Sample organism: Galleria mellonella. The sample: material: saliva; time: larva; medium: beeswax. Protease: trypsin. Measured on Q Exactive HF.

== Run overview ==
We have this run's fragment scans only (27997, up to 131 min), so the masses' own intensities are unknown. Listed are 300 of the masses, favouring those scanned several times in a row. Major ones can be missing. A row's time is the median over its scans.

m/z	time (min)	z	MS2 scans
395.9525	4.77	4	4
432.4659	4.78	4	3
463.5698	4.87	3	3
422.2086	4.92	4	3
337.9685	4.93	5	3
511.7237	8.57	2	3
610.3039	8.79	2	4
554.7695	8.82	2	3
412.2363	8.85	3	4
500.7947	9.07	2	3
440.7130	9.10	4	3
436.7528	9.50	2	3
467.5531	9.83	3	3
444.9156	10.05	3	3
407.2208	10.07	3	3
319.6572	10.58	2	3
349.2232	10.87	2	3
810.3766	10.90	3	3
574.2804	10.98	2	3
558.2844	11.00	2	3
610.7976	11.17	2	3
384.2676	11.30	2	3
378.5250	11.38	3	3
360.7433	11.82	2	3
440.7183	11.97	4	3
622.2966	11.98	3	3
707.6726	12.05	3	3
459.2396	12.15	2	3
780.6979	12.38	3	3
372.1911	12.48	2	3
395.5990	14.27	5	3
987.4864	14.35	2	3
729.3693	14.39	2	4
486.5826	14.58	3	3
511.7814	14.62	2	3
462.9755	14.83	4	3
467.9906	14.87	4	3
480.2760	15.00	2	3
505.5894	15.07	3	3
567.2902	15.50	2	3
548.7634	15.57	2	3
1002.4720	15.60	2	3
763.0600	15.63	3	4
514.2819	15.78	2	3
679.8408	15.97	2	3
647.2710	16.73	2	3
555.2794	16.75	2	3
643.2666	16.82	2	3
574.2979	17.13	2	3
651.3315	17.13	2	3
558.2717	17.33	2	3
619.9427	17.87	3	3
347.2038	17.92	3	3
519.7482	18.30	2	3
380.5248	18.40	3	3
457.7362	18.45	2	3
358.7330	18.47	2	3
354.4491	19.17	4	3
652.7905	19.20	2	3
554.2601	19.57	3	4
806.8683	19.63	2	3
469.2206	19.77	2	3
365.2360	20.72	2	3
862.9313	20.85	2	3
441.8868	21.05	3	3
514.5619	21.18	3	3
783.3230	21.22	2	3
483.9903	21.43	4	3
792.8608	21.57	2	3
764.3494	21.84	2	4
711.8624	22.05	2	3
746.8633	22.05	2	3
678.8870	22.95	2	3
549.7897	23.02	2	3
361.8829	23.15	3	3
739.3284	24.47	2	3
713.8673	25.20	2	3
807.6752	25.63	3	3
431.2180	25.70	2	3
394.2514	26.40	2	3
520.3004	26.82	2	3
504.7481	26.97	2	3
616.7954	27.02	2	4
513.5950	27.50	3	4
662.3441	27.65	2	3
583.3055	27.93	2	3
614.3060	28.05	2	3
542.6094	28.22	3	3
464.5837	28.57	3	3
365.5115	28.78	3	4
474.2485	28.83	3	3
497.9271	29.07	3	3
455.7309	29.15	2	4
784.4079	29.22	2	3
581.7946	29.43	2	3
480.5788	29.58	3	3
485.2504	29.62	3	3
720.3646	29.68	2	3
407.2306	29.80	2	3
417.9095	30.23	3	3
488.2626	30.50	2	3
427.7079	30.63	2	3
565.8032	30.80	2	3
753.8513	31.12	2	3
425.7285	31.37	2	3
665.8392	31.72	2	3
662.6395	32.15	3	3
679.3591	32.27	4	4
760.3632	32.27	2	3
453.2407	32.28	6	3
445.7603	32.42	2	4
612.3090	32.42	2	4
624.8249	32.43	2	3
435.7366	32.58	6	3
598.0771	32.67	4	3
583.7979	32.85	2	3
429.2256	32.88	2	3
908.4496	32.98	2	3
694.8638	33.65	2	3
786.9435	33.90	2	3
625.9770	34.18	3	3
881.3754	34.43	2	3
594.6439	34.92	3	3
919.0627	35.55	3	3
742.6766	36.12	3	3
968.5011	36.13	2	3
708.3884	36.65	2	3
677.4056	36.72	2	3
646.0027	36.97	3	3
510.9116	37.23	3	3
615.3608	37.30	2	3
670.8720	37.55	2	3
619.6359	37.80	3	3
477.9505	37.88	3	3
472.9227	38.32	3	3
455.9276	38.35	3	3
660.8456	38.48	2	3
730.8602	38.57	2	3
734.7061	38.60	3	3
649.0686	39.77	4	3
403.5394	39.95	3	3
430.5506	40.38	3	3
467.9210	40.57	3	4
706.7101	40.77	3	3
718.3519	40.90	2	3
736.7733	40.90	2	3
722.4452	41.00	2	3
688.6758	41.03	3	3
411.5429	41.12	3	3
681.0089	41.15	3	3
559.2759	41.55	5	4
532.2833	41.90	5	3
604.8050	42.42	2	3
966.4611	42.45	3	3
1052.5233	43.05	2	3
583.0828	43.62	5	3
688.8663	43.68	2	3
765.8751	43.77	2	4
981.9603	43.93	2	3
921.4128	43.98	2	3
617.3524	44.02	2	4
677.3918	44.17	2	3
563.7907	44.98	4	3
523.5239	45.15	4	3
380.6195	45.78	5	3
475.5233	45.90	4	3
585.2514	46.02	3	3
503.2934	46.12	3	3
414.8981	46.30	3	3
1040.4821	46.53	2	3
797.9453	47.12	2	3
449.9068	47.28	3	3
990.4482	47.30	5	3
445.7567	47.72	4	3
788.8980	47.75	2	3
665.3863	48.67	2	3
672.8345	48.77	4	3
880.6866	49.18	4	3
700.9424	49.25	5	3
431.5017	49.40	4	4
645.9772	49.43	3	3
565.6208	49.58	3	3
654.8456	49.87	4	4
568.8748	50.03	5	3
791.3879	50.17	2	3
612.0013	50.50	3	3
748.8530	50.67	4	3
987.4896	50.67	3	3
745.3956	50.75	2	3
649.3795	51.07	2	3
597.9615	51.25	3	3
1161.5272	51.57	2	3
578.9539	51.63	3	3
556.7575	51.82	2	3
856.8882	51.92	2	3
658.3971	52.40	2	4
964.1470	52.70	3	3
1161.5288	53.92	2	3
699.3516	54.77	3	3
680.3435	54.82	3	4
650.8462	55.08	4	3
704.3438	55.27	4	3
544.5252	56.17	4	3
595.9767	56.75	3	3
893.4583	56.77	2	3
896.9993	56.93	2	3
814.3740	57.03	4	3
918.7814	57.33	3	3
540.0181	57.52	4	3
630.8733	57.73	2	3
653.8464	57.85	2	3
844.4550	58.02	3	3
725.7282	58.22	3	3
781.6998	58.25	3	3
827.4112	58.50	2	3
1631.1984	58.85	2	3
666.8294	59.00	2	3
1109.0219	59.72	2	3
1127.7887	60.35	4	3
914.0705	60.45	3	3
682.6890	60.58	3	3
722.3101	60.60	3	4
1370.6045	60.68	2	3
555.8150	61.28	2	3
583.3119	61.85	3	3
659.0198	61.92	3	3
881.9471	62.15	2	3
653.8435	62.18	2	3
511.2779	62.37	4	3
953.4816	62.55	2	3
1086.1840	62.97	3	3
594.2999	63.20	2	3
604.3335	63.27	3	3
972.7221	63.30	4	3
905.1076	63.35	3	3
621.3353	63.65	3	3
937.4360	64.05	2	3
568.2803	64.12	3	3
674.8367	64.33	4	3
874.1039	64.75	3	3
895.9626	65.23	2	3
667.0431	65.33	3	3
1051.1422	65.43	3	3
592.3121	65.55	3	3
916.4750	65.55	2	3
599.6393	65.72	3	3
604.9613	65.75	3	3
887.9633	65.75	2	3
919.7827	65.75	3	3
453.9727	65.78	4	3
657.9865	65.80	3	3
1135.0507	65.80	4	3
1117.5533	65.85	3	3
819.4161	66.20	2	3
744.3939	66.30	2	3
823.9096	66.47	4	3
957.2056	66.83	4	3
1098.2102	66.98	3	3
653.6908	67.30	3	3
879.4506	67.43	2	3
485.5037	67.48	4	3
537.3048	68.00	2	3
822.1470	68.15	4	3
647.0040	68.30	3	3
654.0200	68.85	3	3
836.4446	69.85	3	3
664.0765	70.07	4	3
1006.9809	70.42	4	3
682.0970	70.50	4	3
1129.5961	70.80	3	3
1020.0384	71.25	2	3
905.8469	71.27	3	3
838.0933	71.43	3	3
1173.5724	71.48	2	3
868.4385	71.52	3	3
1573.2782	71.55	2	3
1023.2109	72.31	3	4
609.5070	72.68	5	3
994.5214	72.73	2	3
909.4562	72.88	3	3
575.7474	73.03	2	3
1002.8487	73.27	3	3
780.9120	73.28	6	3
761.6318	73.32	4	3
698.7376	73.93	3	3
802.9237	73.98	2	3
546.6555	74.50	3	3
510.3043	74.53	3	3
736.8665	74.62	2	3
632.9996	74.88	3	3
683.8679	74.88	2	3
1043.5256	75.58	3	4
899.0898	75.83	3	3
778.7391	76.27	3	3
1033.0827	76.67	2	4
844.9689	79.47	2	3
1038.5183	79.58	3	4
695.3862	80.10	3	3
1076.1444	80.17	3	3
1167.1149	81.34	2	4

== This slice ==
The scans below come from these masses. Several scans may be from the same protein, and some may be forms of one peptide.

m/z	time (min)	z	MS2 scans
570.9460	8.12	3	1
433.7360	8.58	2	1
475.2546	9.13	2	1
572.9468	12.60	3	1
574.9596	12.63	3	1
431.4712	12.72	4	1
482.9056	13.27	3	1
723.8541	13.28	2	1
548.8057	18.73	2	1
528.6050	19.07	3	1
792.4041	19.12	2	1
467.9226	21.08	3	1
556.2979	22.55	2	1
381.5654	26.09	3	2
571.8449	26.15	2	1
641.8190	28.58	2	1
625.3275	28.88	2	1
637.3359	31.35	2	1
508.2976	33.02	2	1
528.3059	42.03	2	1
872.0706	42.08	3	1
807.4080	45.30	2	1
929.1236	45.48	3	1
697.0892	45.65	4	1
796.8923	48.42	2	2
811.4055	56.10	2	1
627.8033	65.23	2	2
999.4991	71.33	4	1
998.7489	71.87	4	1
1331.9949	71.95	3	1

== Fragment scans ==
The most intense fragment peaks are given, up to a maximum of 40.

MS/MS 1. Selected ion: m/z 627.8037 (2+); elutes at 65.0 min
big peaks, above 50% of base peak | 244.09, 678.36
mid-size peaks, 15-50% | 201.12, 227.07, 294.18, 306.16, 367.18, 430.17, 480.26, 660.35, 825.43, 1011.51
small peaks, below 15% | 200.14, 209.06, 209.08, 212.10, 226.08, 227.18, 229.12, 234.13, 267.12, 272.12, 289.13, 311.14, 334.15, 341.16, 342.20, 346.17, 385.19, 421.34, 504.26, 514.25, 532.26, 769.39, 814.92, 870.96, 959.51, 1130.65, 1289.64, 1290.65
Top candidate: DQWFPTWFK
Chance of being right: 99%
Annotated peaks:
  226.08 b2-18
  227.07 b2-17
  244.09 b2
  294.18 y2
  306.16 int WF-28
  334.15 int WF
  367.18 int PTW-18
  385.19 int PTW
  430.17 b3
  480.26 y3
  532.26 int WFPT
  660.35 y5-18
  678.36 y5
  825.43 y6
  1011.51 y7

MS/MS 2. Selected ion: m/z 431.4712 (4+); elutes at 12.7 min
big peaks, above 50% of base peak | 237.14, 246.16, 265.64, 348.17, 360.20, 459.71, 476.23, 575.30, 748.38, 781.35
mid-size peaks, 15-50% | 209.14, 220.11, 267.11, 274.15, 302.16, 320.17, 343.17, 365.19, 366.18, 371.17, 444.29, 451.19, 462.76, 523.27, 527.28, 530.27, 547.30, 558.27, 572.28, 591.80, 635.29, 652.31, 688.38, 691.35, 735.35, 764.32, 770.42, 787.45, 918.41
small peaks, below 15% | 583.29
Top candidate: EVHQVIVHEEYNAR
Chance of being right: 99%
Annotated peaks:
  209.14 int VH-28
  237.14 int VH
  246.16 y2
  267.11 int HE
  343.17 y3-17
  348.17 b3-18
  360.20 y3
  365.19 int VHQ
  366.18 b3
  451.19 y7-17(2+)
  459.71 y7(2+)
  462.76 b8-18(2+)
  476.23 b4-18
  523.27 y4
  527.28 b9-18(2+)
  575.30 b5-18
  591.80 b10-18(2+)
  635.29 y5-17
  652.31 y5
  688.38 b6-18
  764.32 y6-17
  781.35 y6
  787.45 b7-18
  918.41 y7

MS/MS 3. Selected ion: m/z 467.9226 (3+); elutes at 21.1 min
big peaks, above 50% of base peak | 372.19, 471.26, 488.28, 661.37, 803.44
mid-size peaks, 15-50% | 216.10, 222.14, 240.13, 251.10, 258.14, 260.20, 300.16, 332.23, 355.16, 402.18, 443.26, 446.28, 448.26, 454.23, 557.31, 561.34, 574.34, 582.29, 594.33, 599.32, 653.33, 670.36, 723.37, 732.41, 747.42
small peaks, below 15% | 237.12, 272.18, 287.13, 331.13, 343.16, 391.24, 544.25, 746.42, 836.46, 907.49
Top candidate: KENVQAASQWLK
Chance of being right: 99%
Annotated peaks:
  216.10 int SQ
  240.13 b2-18
  258.14 b2
  260.20 y2
  300.16 b5(2+)
  343.16 int ENV
  355.16 b3-17
  372.19 b3
  402.18 int SQW
  443.26 a4
  446.28 y3
  454.23 b4-17
  471.26 b4
  557.31 y4-17
  574.34 y4
  582.29 b5-17
  599.32 b5
  653.33 b6-17
  661.37 y5
  670.36 b6
  732.41 y6
  803.44 y7
Probably mixed in: GENAIGPFK (2+), giving y3 391.24, y4 448.26, y5 561.34, y7 746.42

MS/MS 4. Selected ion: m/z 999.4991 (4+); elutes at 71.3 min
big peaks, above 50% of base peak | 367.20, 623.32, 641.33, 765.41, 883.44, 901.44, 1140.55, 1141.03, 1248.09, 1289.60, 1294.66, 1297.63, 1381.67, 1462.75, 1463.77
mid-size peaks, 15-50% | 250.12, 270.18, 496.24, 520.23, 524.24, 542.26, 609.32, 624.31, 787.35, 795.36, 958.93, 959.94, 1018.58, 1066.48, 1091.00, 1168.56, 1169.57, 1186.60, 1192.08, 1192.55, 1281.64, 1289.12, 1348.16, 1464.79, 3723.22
Top candidate: GPQTGTVPYPTSIVVNTVEYC(cam)EHPAPGFLDGVIEGYK isolated at M+3
Chance of being right: 90%
Annotated peaks:
  270.18 int GVI
  367.20 y3
  496.24 y4
  524.24 b6-18
  542.26 b6
  609.32 y5
  623.32 b7-18
  624.31 b7-17
  641.33 b7
  765.41 y7
  883.44 b9-18
  901.44 b9
  1091.00 y19(2+)
  1140.55 y20(2+)
  1168.56 b12-18
  1169.57 b12-17
  1186.60 b12
  1248.09 y22(2+)
  1281.64 b13-18
  1289.12 y23-17(2+)
  1294.66 y12
  1297.63 y23(2+)
  1462.75 y14

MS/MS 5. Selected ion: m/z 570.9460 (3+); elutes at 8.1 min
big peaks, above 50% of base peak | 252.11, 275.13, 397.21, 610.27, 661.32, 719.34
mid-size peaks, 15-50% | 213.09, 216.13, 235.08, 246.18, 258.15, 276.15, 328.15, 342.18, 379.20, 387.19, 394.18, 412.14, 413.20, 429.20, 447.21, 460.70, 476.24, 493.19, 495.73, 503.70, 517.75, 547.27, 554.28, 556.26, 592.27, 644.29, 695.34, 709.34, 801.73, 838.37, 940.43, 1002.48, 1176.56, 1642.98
Top candidate: HHATYVNNLNAAEEK
Chance of being right: 99%
Annotated peaks:
  258.15 y2-18
  275.13 b2
  276.15 y2
  328.15 b3-18
  342.18 int NNL
  379.20 y7-17(2+)
  387.19 y3-18
  429.20 b4-18
  447.21 b4
  460.70 b8-17(2+)
  476.24 y4
  547.27 y5
  592.27 b5-18
  610.27 b5
  644.29 y6-17
  661.32 y6
  709.34 b6
  1002.48 y9

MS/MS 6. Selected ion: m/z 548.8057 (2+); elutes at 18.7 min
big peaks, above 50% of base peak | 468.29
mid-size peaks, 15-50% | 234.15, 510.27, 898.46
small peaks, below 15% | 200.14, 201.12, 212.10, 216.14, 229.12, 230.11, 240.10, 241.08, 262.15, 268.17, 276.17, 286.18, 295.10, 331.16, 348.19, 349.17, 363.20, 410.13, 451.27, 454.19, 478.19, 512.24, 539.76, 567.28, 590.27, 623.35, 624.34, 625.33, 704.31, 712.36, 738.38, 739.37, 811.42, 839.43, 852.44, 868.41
Top candidate: VVSVEDPPVR
Chance of being right: 90%
Annotated peaks:
  268.17 b3-18
  286.18 b3
  451.27 y4-17
  468.29 y4
  712.36 y6
  811.42 y7
  898.46 y8

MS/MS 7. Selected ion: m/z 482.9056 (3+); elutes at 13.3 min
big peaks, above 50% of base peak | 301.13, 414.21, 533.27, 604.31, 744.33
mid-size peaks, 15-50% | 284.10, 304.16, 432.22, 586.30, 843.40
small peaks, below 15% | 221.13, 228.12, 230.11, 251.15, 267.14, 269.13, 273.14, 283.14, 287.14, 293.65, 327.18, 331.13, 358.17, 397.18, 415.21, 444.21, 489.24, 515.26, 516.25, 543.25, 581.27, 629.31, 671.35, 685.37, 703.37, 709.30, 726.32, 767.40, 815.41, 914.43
Top candidate: YHLTGGDVATQER
Chance of being right: 99%
Annotated peaks:
  230.11 int TQ
  251.15 int HL
  267.14 y4(2+)
  273.14 a2
  287.14 y2-17
  293.65 y5-18(2+)
  301.13 b2
  304.16 y2
  331.13 int TGGD
  414.21 b3
  432.22 y3
  515.26 b4
  533.27 y4
  586.30 y5-18
  604.31 y5
  629.31 b6
  685.37 y6-18
  703.37 y6
  726.32 b7-18
  744.33 b7
  815.41 a8
  843.40 b8
  914.43 b9

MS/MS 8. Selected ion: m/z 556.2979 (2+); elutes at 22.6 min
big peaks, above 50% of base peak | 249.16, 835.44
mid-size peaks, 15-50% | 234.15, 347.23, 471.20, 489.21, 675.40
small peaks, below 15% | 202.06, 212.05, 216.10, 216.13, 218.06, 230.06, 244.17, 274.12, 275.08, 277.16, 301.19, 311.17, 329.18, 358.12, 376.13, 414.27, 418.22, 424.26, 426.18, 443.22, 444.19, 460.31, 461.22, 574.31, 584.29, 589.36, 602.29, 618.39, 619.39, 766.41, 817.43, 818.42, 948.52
Top candidate: YIC(cam)GGTLISK
Chance of being right: 99%
Annotated peaks:
  216.10 int GGT
  216.13 y2-18
  218.06 int C(cam)G
  234.15 y2
  249.16 a2
  274.12 int IC(cam)
  275.08 int C(cam)GG
  277.16 b2
  329.18 int GGTL
  347.23 y3
  376.13 int C(cam)GGT
  418.22 y8(2+)
  460.31 y4
  675.40 y7
  817.43 y8-18
  818.42 y8-17
  835.44 y8
  948.52 y9

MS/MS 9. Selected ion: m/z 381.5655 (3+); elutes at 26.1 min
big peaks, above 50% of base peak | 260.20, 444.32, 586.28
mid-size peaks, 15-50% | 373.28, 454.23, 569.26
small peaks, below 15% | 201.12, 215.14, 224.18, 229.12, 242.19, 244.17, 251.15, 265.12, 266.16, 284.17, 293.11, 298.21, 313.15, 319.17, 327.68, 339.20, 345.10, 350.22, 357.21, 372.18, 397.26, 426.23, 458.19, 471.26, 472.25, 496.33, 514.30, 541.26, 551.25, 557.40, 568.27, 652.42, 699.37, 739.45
Top candidate: KLDNDIALLK
Chance of being right: 99%
Annotated peaks:
  201.12 int LD-28
  224.18 b2-18
  229.12 int LD
  242.19 b2
  260.20 y2
  298.21 int IAL
  339.20 b3-18
  345.10 int DND
  357.21 b3
  373.28 y3
  444.32 y4
  454.23 b4-17
  458.19 int LDND
  471.26 b4
  557.40 y5
  568.27 b5-18
  569.26 b5-17
  586.28 b5
  699.37 b6
Probably mixed in: YELSGVVLHK (3+), giving y2 284.17, b2 293.11, y3 397.26, y4 496.33, y6 652.42, y7 739.45

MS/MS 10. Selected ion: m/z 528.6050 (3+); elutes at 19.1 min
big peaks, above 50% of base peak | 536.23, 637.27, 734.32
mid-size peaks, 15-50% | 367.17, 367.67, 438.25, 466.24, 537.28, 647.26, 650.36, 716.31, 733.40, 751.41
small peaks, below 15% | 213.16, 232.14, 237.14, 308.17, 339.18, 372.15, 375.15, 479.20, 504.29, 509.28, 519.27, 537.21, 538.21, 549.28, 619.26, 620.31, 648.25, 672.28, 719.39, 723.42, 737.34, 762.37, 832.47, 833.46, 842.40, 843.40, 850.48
Top candidate: GTAHVALTVPTGSC(cam)GR
Chance of being right: 99%
Annotated peaks:
  232.14 y2
  237.14 int HV
  308.17 int AHV
  339.18 a4
  367.17 b4
  367.67 y7(2+)
  375.15 y3-17
  438.25 a5
  466.24 b5
  479.20 y4
  509.28 a6
  519.27 b6-18
  536.23 y5
  537.28 b6
  637.27 y6
  650.36 b7
  716.31 y7-18
  723.42 a8
  733.40 b8-18
  751.41 b8
  832.47 b9-18
  850.48 b9

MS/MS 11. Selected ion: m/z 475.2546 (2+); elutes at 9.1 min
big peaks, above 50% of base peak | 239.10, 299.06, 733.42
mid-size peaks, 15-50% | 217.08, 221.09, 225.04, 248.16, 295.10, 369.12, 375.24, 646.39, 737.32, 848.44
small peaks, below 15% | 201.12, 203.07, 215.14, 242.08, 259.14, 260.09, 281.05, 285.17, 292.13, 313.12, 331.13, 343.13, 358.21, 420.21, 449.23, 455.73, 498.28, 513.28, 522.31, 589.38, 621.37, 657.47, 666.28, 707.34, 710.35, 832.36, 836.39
Top candidate: TDSGLTVTR
Chance of being right: 99%
Annotated peaks:
  217.08 b2
  242.08 int DSG-18
  259.14 y2-17
  260.09 int DSG
  343.13 b4-18
  358.21 y3-17
  375.24 y3
  646.39 y6
  733.42 y7

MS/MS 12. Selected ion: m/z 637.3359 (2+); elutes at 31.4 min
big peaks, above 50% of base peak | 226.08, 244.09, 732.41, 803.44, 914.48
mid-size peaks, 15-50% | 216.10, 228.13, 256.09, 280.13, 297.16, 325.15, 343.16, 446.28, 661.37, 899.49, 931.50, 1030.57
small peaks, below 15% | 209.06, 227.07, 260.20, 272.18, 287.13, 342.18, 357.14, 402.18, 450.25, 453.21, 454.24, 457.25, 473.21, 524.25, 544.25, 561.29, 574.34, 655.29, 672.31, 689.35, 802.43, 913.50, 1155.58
Against scan 3, the neutral mass is about 128.09 Da lighter. Shared peaks include scan 3's y2, y3, y4, y5, y6 and y7. Shifted by that mass: that scan's b3 to 244.09 (b2 here), b4 to 343.16 (b3 here).
Top candidate: ENVQAASQWLK
Chance of being right: 99%
Annotated peaks:
  216.10 a2
  226.08 b2-18
  227.07 b2-17
  228.13 int VQ
  244.09 b2
  260.20 y2
  325.15 b3-18
  342.18 int NVQ
  343.16 b3
  402.18 int SQW
  446.28 y3
  453.21 b4-18
  457.25 y8-18(2+)
  473.21 int ASQW
  524.25 b5-18
  574.34 y4
  661.37 y5
  732.41 y6
  803.44 y7
  913.50 y8-18
  914.48 y8-17
  931.50 y8
  1030.57 y9

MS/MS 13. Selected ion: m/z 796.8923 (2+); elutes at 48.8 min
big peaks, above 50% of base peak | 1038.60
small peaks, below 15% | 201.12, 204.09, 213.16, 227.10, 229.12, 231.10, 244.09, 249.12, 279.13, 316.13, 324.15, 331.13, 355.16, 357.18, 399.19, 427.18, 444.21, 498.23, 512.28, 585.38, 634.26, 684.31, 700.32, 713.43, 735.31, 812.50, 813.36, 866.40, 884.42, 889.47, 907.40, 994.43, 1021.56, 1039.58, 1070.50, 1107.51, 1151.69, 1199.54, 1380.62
Top candidate: LVGTDLSTATHWEY
Chance of being right: 90%
Annotated peaks:
  213.16 b2
  634.26 y4
  735.31 y5
  907.40 y7
  994.43 y8
  1107.51 y9
  1380.62 y12

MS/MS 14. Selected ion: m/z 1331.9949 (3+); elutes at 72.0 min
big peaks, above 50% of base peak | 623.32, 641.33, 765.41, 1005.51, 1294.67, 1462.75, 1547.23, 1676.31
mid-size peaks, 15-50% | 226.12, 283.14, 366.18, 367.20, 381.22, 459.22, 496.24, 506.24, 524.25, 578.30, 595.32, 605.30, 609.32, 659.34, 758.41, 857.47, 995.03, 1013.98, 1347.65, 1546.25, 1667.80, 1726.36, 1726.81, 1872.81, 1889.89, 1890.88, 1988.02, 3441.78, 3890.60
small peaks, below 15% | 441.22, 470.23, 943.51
Top candidate: GPQTGTVPYPTSIVVNTVEYC(cam)EHPAPGFLDGVIEGYK isolated at M+2
Chance of being right: 90%
Annotated peaks:
  226.12 int PQ
  283.14 b3
  366.18 b4-18
  367.20 y3
  441.22 b5
  459.22 int PYPT
  496.24 y4
  524.25 b6-18
  609.32 y5
  623.32 b7-18
  641.33 b7
  659.34 int PYPTSI
  765.41 y7
  1294.67 y12
  1462.75 y14
  1546.25 y28(2+)
  1667.80 y30-17(2+)
  1676.31 y30(2+)

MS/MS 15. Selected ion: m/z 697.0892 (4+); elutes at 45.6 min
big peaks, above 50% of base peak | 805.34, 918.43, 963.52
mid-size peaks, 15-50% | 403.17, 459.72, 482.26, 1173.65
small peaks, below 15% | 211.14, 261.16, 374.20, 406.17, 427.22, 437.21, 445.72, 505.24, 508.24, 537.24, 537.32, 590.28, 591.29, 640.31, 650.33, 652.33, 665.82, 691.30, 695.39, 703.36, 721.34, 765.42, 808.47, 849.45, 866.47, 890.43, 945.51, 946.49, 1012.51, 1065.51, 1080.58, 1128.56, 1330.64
Top candidate: LKTEVTYDDYVQPAC(cam)LWHANAYK
Chance of being right: 60%
Other contenders: none of these [40%]
Annotated peaks:
  665.82 y11(2+)
  703.36 y6
  721.34 y12-17(2+)
  918.43 y15(2+)
  1065.51 b9
  1330.64 y11
Probably mixed in: MHHVADNIPIPTLDYLNK (3+), giving y2 261.16, b3 406.17, b4 505.24, y5 652.33, b6 691.30, y6 765.42, b7 805.34, y7 866.47, y8 963.52, b10 1128.56, y10 1173.65

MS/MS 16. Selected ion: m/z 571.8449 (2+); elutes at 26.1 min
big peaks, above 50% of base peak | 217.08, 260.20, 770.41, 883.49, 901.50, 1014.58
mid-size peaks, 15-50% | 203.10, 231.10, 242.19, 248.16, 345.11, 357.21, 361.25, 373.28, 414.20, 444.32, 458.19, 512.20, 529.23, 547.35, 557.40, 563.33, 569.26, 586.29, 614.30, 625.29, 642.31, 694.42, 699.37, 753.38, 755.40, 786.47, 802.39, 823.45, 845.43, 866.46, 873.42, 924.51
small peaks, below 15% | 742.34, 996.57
The same neutral mass as scan 9, at another charge and at about the same time. Recurring here: that scan's b2, b3, b5, b6, y2, y3, y4 and y5.
Top candidate: KLDNDIALLK
Chance of being right: 99%
Annotated peaks:
  242.19 b2
  260.20 y2
  345.11 int DND
  357.21 b3
  373.28 y3
  414.20 int NDIA
  444.32 y4
  458.19 int LDND
  557.40 y5
  563.33 parent-17(2+)
  569.26 b5-17
  586.29 b5
  699.37 b6
  753.38 b7-17
  770.41 b7
  786.47 y7
  866.46 b8-17
  883.49 b8
  901.50 y8
  996.57 b9
  1014.58 y9
Probably mixed in: SETEFSVITK (2+), giving b2 217.08, y2 248.16, y3 361.25, y5 547.35, y6 694.42, y7 823.45, y8 924.51

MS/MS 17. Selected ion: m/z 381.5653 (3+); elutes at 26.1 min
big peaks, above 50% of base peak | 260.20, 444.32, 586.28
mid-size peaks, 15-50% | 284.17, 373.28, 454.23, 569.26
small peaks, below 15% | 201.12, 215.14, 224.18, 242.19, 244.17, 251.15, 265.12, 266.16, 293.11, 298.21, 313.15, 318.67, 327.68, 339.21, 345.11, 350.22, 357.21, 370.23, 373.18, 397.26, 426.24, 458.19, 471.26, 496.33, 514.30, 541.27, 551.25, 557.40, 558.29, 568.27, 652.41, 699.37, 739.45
Same precursor as scan 9 and at about the same time. Recurring here: that scan's b3, b4, b5, b6, y2, y3, y4 and y5.
Top candidate: KLDNDIALLK
Chance of being right: 99%
Annotated peaks:
  224.18 b2-18
  242.19 b2
  260.20 y2
  298.21 int IAL
  339.21 b3-18
  345.11 int DND
  357.21 b3
  373.28 y3
  444.32 y4
  454.23 b4-17
  458.19 int LDND
  471.26 b4
  557.40 y5
  558.29 a5
  568.27 b5-18
  569.26 b5-17
  586.28 b5
  699.37 b6
Probably mixed in: YELSGVVLHK (3+), giving y2 284.17, b2 293.11, y3 397.26, y4 496.33, y6 652.41, y7 739.45

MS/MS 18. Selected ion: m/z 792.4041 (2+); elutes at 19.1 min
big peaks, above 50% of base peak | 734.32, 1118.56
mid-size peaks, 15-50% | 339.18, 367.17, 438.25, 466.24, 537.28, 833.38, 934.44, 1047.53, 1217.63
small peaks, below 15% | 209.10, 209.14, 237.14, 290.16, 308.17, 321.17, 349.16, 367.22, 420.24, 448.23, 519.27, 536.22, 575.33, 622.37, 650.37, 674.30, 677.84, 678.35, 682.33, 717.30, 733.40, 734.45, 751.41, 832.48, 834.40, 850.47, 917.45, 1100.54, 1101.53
Same neutral mass as scan 10, at another charge and at about the same time. Recurring here: scan 10's b4, b5, b6, b7, b8, b9 and y5.
Top candidate: GTAHVALTVPTGSC(cam)GR
Chance of being right: 99%
Annotated peaks:
  209.10 int AH
  209.14 int HV-28
  237.14 int HV
  308.17 int AHV
  339.18 a4
  349.16 b4-18
  367.17 b4
  438.25 a5
  448.23 b5-18
  466.24 b5
  519.27 b6-18
  536.22 y5
  537.28 b6
  622.37 a7
  650.37 b7
  677.84 y13(2+)
  717.30 y7-17
  733.40 b8-18
  734.32 y7
  751.41 b8
  832.48 b9-18
  850.47 b9
  934.44 y9
  1047.53 y10
  1101.53 y11-17
  1118.56 y11
  1217.63 y12

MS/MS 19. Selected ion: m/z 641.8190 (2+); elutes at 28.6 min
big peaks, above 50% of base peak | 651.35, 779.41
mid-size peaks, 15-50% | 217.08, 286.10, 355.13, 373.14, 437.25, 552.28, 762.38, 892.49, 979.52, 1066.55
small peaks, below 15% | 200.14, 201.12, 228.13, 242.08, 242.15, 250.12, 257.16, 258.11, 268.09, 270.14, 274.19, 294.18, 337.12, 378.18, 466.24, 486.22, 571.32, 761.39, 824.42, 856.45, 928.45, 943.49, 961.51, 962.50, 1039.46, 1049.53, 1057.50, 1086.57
Top candidate: DTSSLQVDYVR
Chance of being right: 99%
Annotated peaks:
  200.14 int QV-28
  201.12 int SL
  217.08 b2
  228.13 int QV
  242.15 int LQ
  257.16 y2-17
  274.19 y2
  286.10 b3-18
  373.14 b4-18
  437.25 y3
  486.22 b5-18
  552.28 y4
  651.35 y5
  761.39 y6-18
  762.38 y6-17
  779.41 y6
  892.49 y7
  961.51 y8-18
  962.50 y8-17
  979.52 y8
  1049.53 y9-17
  1066.55 y9

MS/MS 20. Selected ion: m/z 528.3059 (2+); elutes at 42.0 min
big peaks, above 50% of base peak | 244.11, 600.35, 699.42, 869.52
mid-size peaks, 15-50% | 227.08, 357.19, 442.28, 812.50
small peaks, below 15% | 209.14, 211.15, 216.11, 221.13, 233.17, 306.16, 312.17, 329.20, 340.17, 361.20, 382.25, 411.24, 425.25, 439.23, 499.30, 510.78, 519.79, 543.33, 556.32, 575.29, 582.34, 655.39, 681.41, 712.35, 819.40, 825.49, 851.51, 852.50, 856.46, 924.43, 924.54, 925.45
Top candidate: WGIVGTPLGR
Chance of being right: 99%
Annotated peaks:
  211.15 int PL
  216.11 a2
  244.11 b2
  329.20 a3
  357.19 b3
  425.25 y4-17
  442.28 y4
  519.79 parent-17(2+)
  543.33 y5
  582.34 y6-18
  600.35 y6
  681.41 y7-18
  699.42 y7
  812.50 y8
  851.51 y9-18
  869.52 y9

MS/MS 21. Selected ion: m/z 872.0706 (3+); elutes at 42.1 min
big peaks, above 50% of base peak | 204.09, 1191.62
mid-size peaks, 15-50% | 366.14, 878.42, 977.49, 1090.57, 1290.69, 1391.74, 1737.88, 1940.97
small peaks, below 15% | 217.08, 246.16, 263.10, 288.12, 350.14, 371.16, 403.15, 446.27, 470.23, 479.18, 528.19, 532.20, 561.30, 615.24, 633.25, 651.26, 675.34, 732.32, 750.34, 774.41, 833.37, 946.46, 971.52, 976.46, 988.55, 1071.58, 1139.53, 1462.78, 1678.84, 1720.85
Top candidate: FDSEATVTLVNDTVAR carrying about 876 Da of N-glycan of unsettled composition
Chance of being right: 90%
Annotated peaks:
  204.09 HexNAc oxonium
  217.08 int SE
  246.16 y2
  263.10 b2
  288.12 int SEA
  350.14 b3
  366.14 HexHexNAc oxonium
  403.15 int DSEA
  446.27 y4
  479.18 b4
  528.19 Hex2HexNAc oxonium
  532.20 b5-18
  561.30 y5
  633.25 b6-18
  651.26 b6
  675.34 y6
  732.32 b7-18
  750.34 b7
  774.41 y7
  833.37 b8-18
  946.46 b9-18
  971.52 y9-17
  988.55 y9
  1737.88 Y0
  1940.97 Y1

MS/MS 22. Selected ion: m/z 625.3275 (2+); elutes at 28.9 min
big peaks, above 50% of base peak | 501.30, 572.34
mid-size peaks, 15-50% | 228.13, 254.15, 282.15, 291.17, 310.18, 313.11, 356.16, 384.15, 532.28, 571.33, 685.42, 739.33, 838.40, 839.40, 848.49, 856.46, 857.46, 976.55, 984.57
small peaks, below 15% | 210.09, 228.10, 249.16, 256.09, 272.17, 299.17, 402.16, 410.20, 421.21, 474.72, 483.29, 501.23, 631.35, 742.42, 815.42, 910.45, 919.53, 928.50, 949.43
Top candidate: DGTGAYLAPIGSK
Chance of being right: 99%
Annotated peaks:
  256.09 b3-18
  291.17 y3
  313.11 b4-18
  384.15 b5-18
  402.16 b5
  483.29 y5-18
  501.30 y5
  572.34 y6
  685.42 y7
  848.49 y8
  919.53 y9
  976.55 y10

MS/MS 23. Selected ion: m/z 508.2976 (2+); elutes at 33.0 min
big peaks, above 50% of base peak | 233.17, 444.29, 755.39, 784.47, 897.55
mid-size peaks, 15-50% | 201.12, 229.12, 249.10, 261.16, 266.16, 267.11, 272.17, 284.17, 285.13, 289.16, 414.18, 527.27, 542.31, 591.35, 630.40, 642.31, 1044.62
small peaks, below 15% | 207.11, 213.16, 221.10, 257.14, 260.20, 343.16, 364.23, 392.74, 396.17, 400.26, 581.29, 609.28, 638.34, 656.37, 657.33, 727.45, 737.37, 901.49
Top candidate: LDNDIALLK isolated at M+1
Chance of being right: 95%
Annotated peaks:
  201.12 a2
  229.12 b2
  260.20 y2
  343.16 b3
  642.31 b6
  737.37 b7-18
  755.39 b7
  901.49 y8

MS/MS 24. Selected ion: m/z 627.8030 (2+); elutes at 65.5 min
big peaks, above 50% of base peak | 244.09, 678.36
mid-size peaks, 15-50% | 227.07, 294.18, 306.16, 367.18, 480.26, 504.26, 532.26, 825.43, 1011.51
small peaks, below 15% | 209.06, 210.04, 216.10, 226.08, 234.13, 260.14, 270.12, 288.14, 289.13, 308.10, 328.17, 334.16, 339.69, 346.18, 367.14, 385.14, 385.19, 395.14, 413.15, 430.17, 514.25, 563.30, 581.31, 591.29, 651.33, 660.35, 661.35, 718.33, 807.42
The same precursor as scan 1. Shared peaks include scan 1's b2, b3, y2, y3, y5, y6 and y7.
Top candidate: DQWFPTWFK
Chance of being right: 99%
Annotated peaks:
  216.10 a2
  226.08 b2-18
  227.07 b2-17
  244.09 b2
  260.14 int TW-28
  270.12 int TW-18
  288.14 int TW
  294.18 y2
  306.16 int WF-28
  328.17 int FPT-18
  334.16 int WF
  339.69 y5(2+)
  346.18 int FPT
  413.15 b3-17
  430.17 b3
  480.26 y3
  532.26 int WFPT
  563.30 y4-18
  581.31 y4
  660.35 y5-18
  678.36 y5
  807.42 y6-18
  825.43 y6
  1011.51 y7

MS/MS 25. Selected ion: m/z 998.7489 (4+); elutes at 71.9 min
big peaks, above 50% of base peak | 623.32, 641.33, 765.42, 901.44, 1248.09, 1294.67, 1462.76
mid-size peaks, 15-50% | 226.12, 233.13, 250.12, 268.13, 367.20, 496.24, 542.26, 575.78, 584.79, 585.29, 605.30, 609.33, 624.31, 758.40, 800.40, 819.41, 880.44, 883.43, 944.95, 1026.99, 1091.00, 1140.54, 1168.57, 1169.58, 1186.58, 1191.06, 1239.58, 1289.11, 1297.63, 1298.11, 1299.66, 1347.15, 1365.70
Top candidate: GPQTGTVPYPTSIVVNTVEYC(cam)EHPAPGFLDGVIEGYK
Chance of being right: 99%
Annotated peaks:
  226.12 int PQ
  367.20 y3
  496.24 y4
  542.26 b6
  609.33 y5
  623.32 b7-18
  641.33 b7
  765.42 y7
  880.44 y8
  883.43 b9-18
  901.44 b9
  944.95 y17(2+)
  1091.00 y19(2+)
  1140.54 y20(2+)
  1168.57 b12-18
  1186.58 b12
  1191.06 y21(2+)
  1239.58 y22-17(2+)
  1248.09 y22(2+)
  1289.11 y23-17(2+)
  1294.67 y12
  1297.63 y23(2+)
  1299.66 b13
  1347.15 y24(2+)
  1365.70 y13
  1462.76 y14

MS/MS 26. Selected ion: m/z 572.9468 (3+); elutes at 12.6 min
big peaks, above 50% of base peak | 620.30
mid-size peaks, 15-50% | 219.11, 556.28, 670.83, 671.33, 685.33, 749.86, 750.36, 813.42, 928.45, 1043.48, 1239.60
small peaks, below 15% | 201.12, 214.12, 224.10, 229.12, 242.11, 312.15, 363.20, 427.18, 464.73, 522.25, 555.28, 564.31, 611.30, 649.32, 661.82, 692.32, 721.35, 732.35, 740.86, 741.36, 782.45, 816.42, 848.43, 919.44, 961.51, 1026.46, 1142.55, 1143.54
Top candidate: no reliable match

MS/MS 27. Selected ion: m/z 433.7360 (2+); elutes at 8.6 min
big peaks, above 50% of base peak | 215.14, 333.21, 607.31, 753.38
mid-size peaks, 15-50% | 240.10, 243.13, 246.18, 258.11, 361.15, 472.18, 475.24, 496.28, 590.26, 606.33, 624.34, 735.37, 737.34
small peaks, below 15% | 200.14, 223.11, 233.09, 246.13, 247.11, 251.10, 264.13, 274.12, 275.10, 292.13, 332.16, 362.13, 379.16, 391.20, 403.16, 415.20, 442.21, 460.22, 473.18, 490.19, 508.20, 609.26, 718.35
Top candidate: LEQYSVK
Chance of being right: 99%
Annotated peaks:
  215.14 a2
  223.11 int YS-28
  233.09 int YS-18
  240.10 int EQ-18
  243.13 b2
  246.18 y2
  251.10 int YS
  258.11 int EQ
  264.13 int QY-28
  292.13 int QY
  333.21 y3
  361.15 int QYS-18
  379.16 int QYS
  496.28 y4
  508.20 int EQYS
  606.33 y5-18
  607.31 y5-17
  624.34 y5
  735.37 y6-18
  753.38 y6

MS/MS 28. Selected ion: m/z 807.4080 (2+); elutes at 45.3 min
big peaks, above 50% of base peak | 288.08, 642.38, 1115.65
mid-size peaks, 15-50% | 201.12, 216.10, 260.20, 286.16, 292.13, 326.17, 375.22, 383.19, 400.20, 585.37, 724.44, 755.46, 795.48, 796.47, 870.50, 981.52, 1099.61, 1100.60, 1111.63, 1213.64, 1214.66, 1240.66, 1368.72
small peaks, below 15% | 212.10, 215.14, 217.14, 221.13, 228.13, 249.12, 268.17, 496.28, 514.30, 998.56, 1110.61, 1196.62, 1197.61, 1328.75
Top candidate: DGDLNTQDLGPIDIK
Chance of being right: 99%
Annotated peaks:
  216.10 int NT
  228.13 int LN
  260.20 y2
  268.17 int LGP
  288.08 b3
  326.17 int PID
  375.22 y3
  383.19 int DLGP
  585.37 y5
  642.38 y6
  755.46 y7
  870.50 y8
  981.52 y9-17
  998.56 y9
  1099.61 y10
  1196.62 y11-17
  1213.64 y11

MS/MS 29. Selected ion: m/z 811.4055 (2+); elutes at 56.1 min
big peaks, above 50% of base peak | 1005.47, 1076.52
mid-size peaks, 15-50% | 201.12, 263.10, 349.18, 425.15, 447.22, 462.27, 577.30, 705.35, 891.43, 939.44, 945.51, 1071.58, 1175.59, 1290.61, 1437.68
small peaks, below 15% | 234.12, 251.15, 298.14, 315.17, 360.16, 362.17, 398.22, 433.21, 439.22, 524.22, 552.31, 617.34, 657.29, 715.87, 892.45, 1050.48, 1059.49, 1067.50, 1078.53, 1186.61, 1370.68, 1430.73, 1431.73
Top candidate: AIFDVANWQDISSR
Chance of being right: 99%
Annotated peaks:
  201.12 int IS
  263.10 int FD
  349.18 y3
  362.17 int FDV
  433.21 int FDVA
  447.22 b4
  462.27 y4
  577.30 y5
  617.34 b6
  705.35 y6
  891.43 y7
  1005.47 y8
  1059.49 y9-17
  1076.52 y9
  1175.59 y10
  1290.61 y11
  1437.68 y12

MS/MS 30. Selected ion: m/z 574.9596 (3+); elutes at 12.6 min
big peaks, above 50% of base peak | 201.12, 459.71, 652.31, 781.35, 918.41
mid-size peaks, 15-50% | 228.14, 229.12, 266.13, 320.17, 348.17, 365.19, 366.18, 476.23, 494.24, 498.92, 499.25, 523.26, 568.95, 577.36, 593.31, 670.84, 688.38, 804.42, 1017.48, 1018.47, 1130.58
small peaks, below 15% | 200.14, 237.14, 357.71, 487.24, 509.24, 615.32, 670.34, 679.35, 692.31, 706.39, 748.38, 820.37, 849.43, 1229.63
Same neutral mass as scan 2, at another charge and at about the same time. Shared peaks include scan 2's b3, y4, y5, y6, y7 and y7(2+).
Top candidate: EVHQVIVHEEYNAR
Chance of being right: 99%
Annotated peaks:
  200.14 int QV-28
  201.12 a2
  228.14 int QV
  229.12 b2
  237.14 int VH
  266.13 int HQ
  348.17 b3-18
  365.19 int VHQ
  366.18 b3
  459.71 y7(2+)
  476.23 b4-18
  494.24 b4
  498.92 y12(3+)
  499.25 y12(3+) 13C
  509.24 y8(2+)
  523.26 y4
  568.95 parent-18(3+)
  593.31 b5
  615.32 y10(2+)
  652.31 y5
  670.34 y11-18(2+)
  670.84 y11-17(2+)
  679.35 y11(2+)
  688.38 b6-18
  706.39 b6
  781.35 y6
  918.41 y7
  1017.48 y8
  1229.63 y10

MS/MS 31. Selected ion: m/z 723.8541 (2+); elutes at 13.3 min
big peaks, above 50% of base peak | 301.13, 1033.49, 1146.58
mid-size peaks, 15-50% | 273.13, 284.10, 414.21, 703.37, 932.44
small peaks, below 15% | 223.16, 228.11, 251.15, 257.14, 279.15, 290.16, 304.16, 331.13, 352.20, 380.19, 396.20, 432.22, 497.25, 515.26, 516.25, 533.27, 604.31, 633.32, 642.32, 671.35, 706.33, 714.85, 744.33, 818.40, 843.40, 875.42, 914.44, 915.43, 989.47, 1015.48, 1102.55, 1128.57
Same neutral mass as scan 7, at another charge and at about the same time. Recurring here: that scan's b7, b8, b9, y2, y3, y4, y5 and y6.
Top candidate: YHLTGGDVATQER
Chance of being right: 99%
Annotated peaks:
  223.16 int HL-28
  251.15 int HL
  273.13 a2
  301.13 b2
  304.16 y2
  331.13 int TGGD
  352.20 int HLT
  396.20 b3-18
  414.21 b3
  432.22 y3
  497.25 b4-18
  515.26 b4
  533.27 y4
  604.31 y5
  633.32 y12-18(2+)
  642.32 y12(2+)
  703.37 y6
  714.85 parent-18(2+)
  744.33 b7
  818.40 y7
  843.40 b8
  875.42 y8
  914.44 b9
  915.43 y9-17
  932.44 y9
  1015.48 b10
  1033.49 y10
  1128.57 y11-18
  1146.58 y11

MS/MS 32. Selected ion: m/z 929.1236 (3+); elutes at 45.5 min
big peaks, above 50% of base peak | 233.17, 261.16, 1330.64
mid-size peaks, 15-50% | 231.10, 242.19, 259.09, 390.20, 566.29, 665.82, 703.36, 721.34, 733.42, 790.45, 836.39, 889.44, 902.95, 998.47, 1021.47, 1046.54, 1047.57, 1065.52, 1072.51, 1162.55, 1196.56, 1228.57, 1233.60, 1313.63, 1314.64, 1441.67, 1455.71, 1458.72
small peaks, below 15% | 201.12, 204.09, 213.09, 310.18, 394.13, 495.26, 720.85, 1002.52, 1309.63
Top candidate: LKTEVTYDDYVQPAC(cam)LWHANAYK
Chance of being right: 90%
Annotated peaks:
  201.12 int VT
  213.09 int TE-18
  231.10 int TE
  242.19 b2
  310.18 y2
  394.13 int YDD
  495.26 y4
  566.29 y5
  665.82 y11(2+)
  703.36 y6
  721.34 y12-17(2+)
  889.44 y7
  1002.52 y8
  1065.52 b9
  1162.55 y9
  1228.57 b10
  1233.60 y10
  1309.63 b11-18
  1313.63 y11-17
  1314.64 y11-17 13C
  1330.64 y11
  1441.67 y12-17
  1455.71 b12
  1458.72 y12

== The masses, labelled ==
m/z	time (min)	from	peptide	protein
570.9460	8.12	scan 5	HHATYVNNLNAAEEK	Superoxide dismutase (A0ABM3MIZ4)
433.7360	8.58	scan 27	LEQYSVK	Chymotrypsin-C-like (A0ABM3MEE9)
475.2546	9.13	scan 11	TDSGLTVTR	Electron transfer flavoprotein subunit beta (A0A6J1WWU4)
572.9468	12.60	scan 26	unlabelled	-
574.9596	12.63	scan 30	EVHQVIVHEEYNAR	Chymotrypsin-C-like (A0ABM3MEE9)
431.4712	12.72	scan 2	EVHQVIVHEEYNAR	Chymotrypsin-C-like (A0ABM3MEE9)
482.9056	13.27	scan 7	YHLTGGDVATQER	Chymotrypsin-C-like (A0ABM3MEE9)
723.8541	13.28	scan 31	YHLTGGDVATQER	Chymotrypsin-C-like (A0ABM3MEE9)
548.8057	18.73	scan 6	VVSVEDPPVR	Electron transfer flavoprotein subunit beta (A0A6J1WWU4)
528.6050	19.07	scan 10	GTAHVALTVPTGSC(cam)GR	Chymotrypsin-C-like (A0ABM3MEE9)
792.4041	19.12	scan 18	GTAHVALTVPTGSC(cam)GR	Chymotrypsin-C-like (A0ABM3MEE9)
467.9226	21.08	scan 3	KENVQAASQWLK	bgrp1
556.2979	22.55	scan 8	YIC(cam)GGTLISK	Chymotrypsin-C-like (A0ABM3MEE9)
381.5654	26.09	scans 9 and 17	KLDNDIALLK	Chymotrypsin-C-like (A0ABM3MEE9)
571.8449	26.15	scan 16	KLDNDIALLK	Chymotrypsin-C-like (A0ABM3MEE9)
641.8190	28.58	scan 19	DTSSLQVDYVR	bgrp1
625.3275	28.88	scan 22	DGTGAYLAPIGSK	Protein singed (A0ABM3N6U8)
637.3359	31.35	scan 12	ENVQAASQWLK	bgrp1
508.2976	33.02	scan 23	LDNDIALLK isolated at M+1	Chymotrypsin-C-like (A0ABM3MEE9)
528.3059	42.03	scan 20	WGIVGTPLGR	Chymotrypsin-C-like (A0ABM3MEE9)
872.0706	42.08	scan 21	FDSEATVTLVNDTVAR with an N-glycan of about 876 Da, composition not settled	Chymotrypsin-C-like (A0ABM3MEE9)
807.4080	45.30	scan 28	DGDLNTQDLGPIDIK	phosphoenolpyruvate carboxykinase (GTP) (A0A6J1WBH6)
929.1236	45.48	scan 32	LKTEVTYDDYVQPAC(cam)LWHANAYK	Chymotrypsin-C-like (A0ABM3MEE9)
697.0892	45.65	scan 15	LKTEVTYDDYVQPAC(cam)LWHANAYK (uncertain)	Chymotrypsin-C-like (A0ABM3MEE9), if the peptide is right
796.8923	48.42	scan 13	LVGTDLSTATHWEY	Protein singed (A0ABM3N6U8)
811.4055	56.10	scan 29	AIFDVANWQDISSR	Superoxide dismutase (A0ABM3MIZ4)
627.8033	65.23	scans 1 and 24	DQWFPTWFK	bgrp1
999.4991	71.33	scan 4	GPQTGTVPYPTSIVVNTVEYC(cam)EHPAPGFLDGVIEGYK isolated at M+3	Chymotrypsin-C-like (A0ABM3MEE9)
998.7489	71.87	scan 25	GPQTGTVPYPTSIVVNTVEYC(cam)EHPAPGFLDGVIEGYK	Chymotrypsin-C-like (A0ABM3MEE9)
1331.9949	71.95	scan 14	GPQTGTVPYPTSIVVNTVEYC(cam)EHPAPGFLDGVIEGYK isolated at M+2	Chymotrypsin-C-like (A0ABM3MEE9)

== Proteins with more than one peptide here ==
- Scans 1, 3, 12, 19 and 24: 4 peptides of Beta-1,3-glucan-binding protein 1 (bgrp1, Q0E666). These scans cover residues 407-418 and 467-486 of its 490 residues.
- Scans 2, 4, 7, 8, 9, 10, 14, 16, 17, 18, 20, 21, 23, 25, 27, 30, 31 and 32: 11 peptides of Chymotrypsin-C-like (LOC113512770, A0ABM3MEE9). These scans cover residues 26-35, 79-94, 121-173, 202-218 and 247-306 of its 444 residues. Scan 15 may belong here too.
- Scans 5 and 29: 2 peptides of Superoxide dismutase (LOC113515933, A0ABM3MIZ4). These scans cover residues 49-63 and 197-210 of its 216 residues.
- Scans 6 and 11: 2 peptides of Electron transfer flavoprotein subunit beta (LOC113519660, A0A6J1WWU4). These scans cover residues 154-162 and 222-231 of its 253 residues.
- Scans 13 and 22: 2 peptides of Protein singed (LOC113509468, A0ABM3N6U8). These scans cover residues 244-256 and 500-513 of its 513 residues.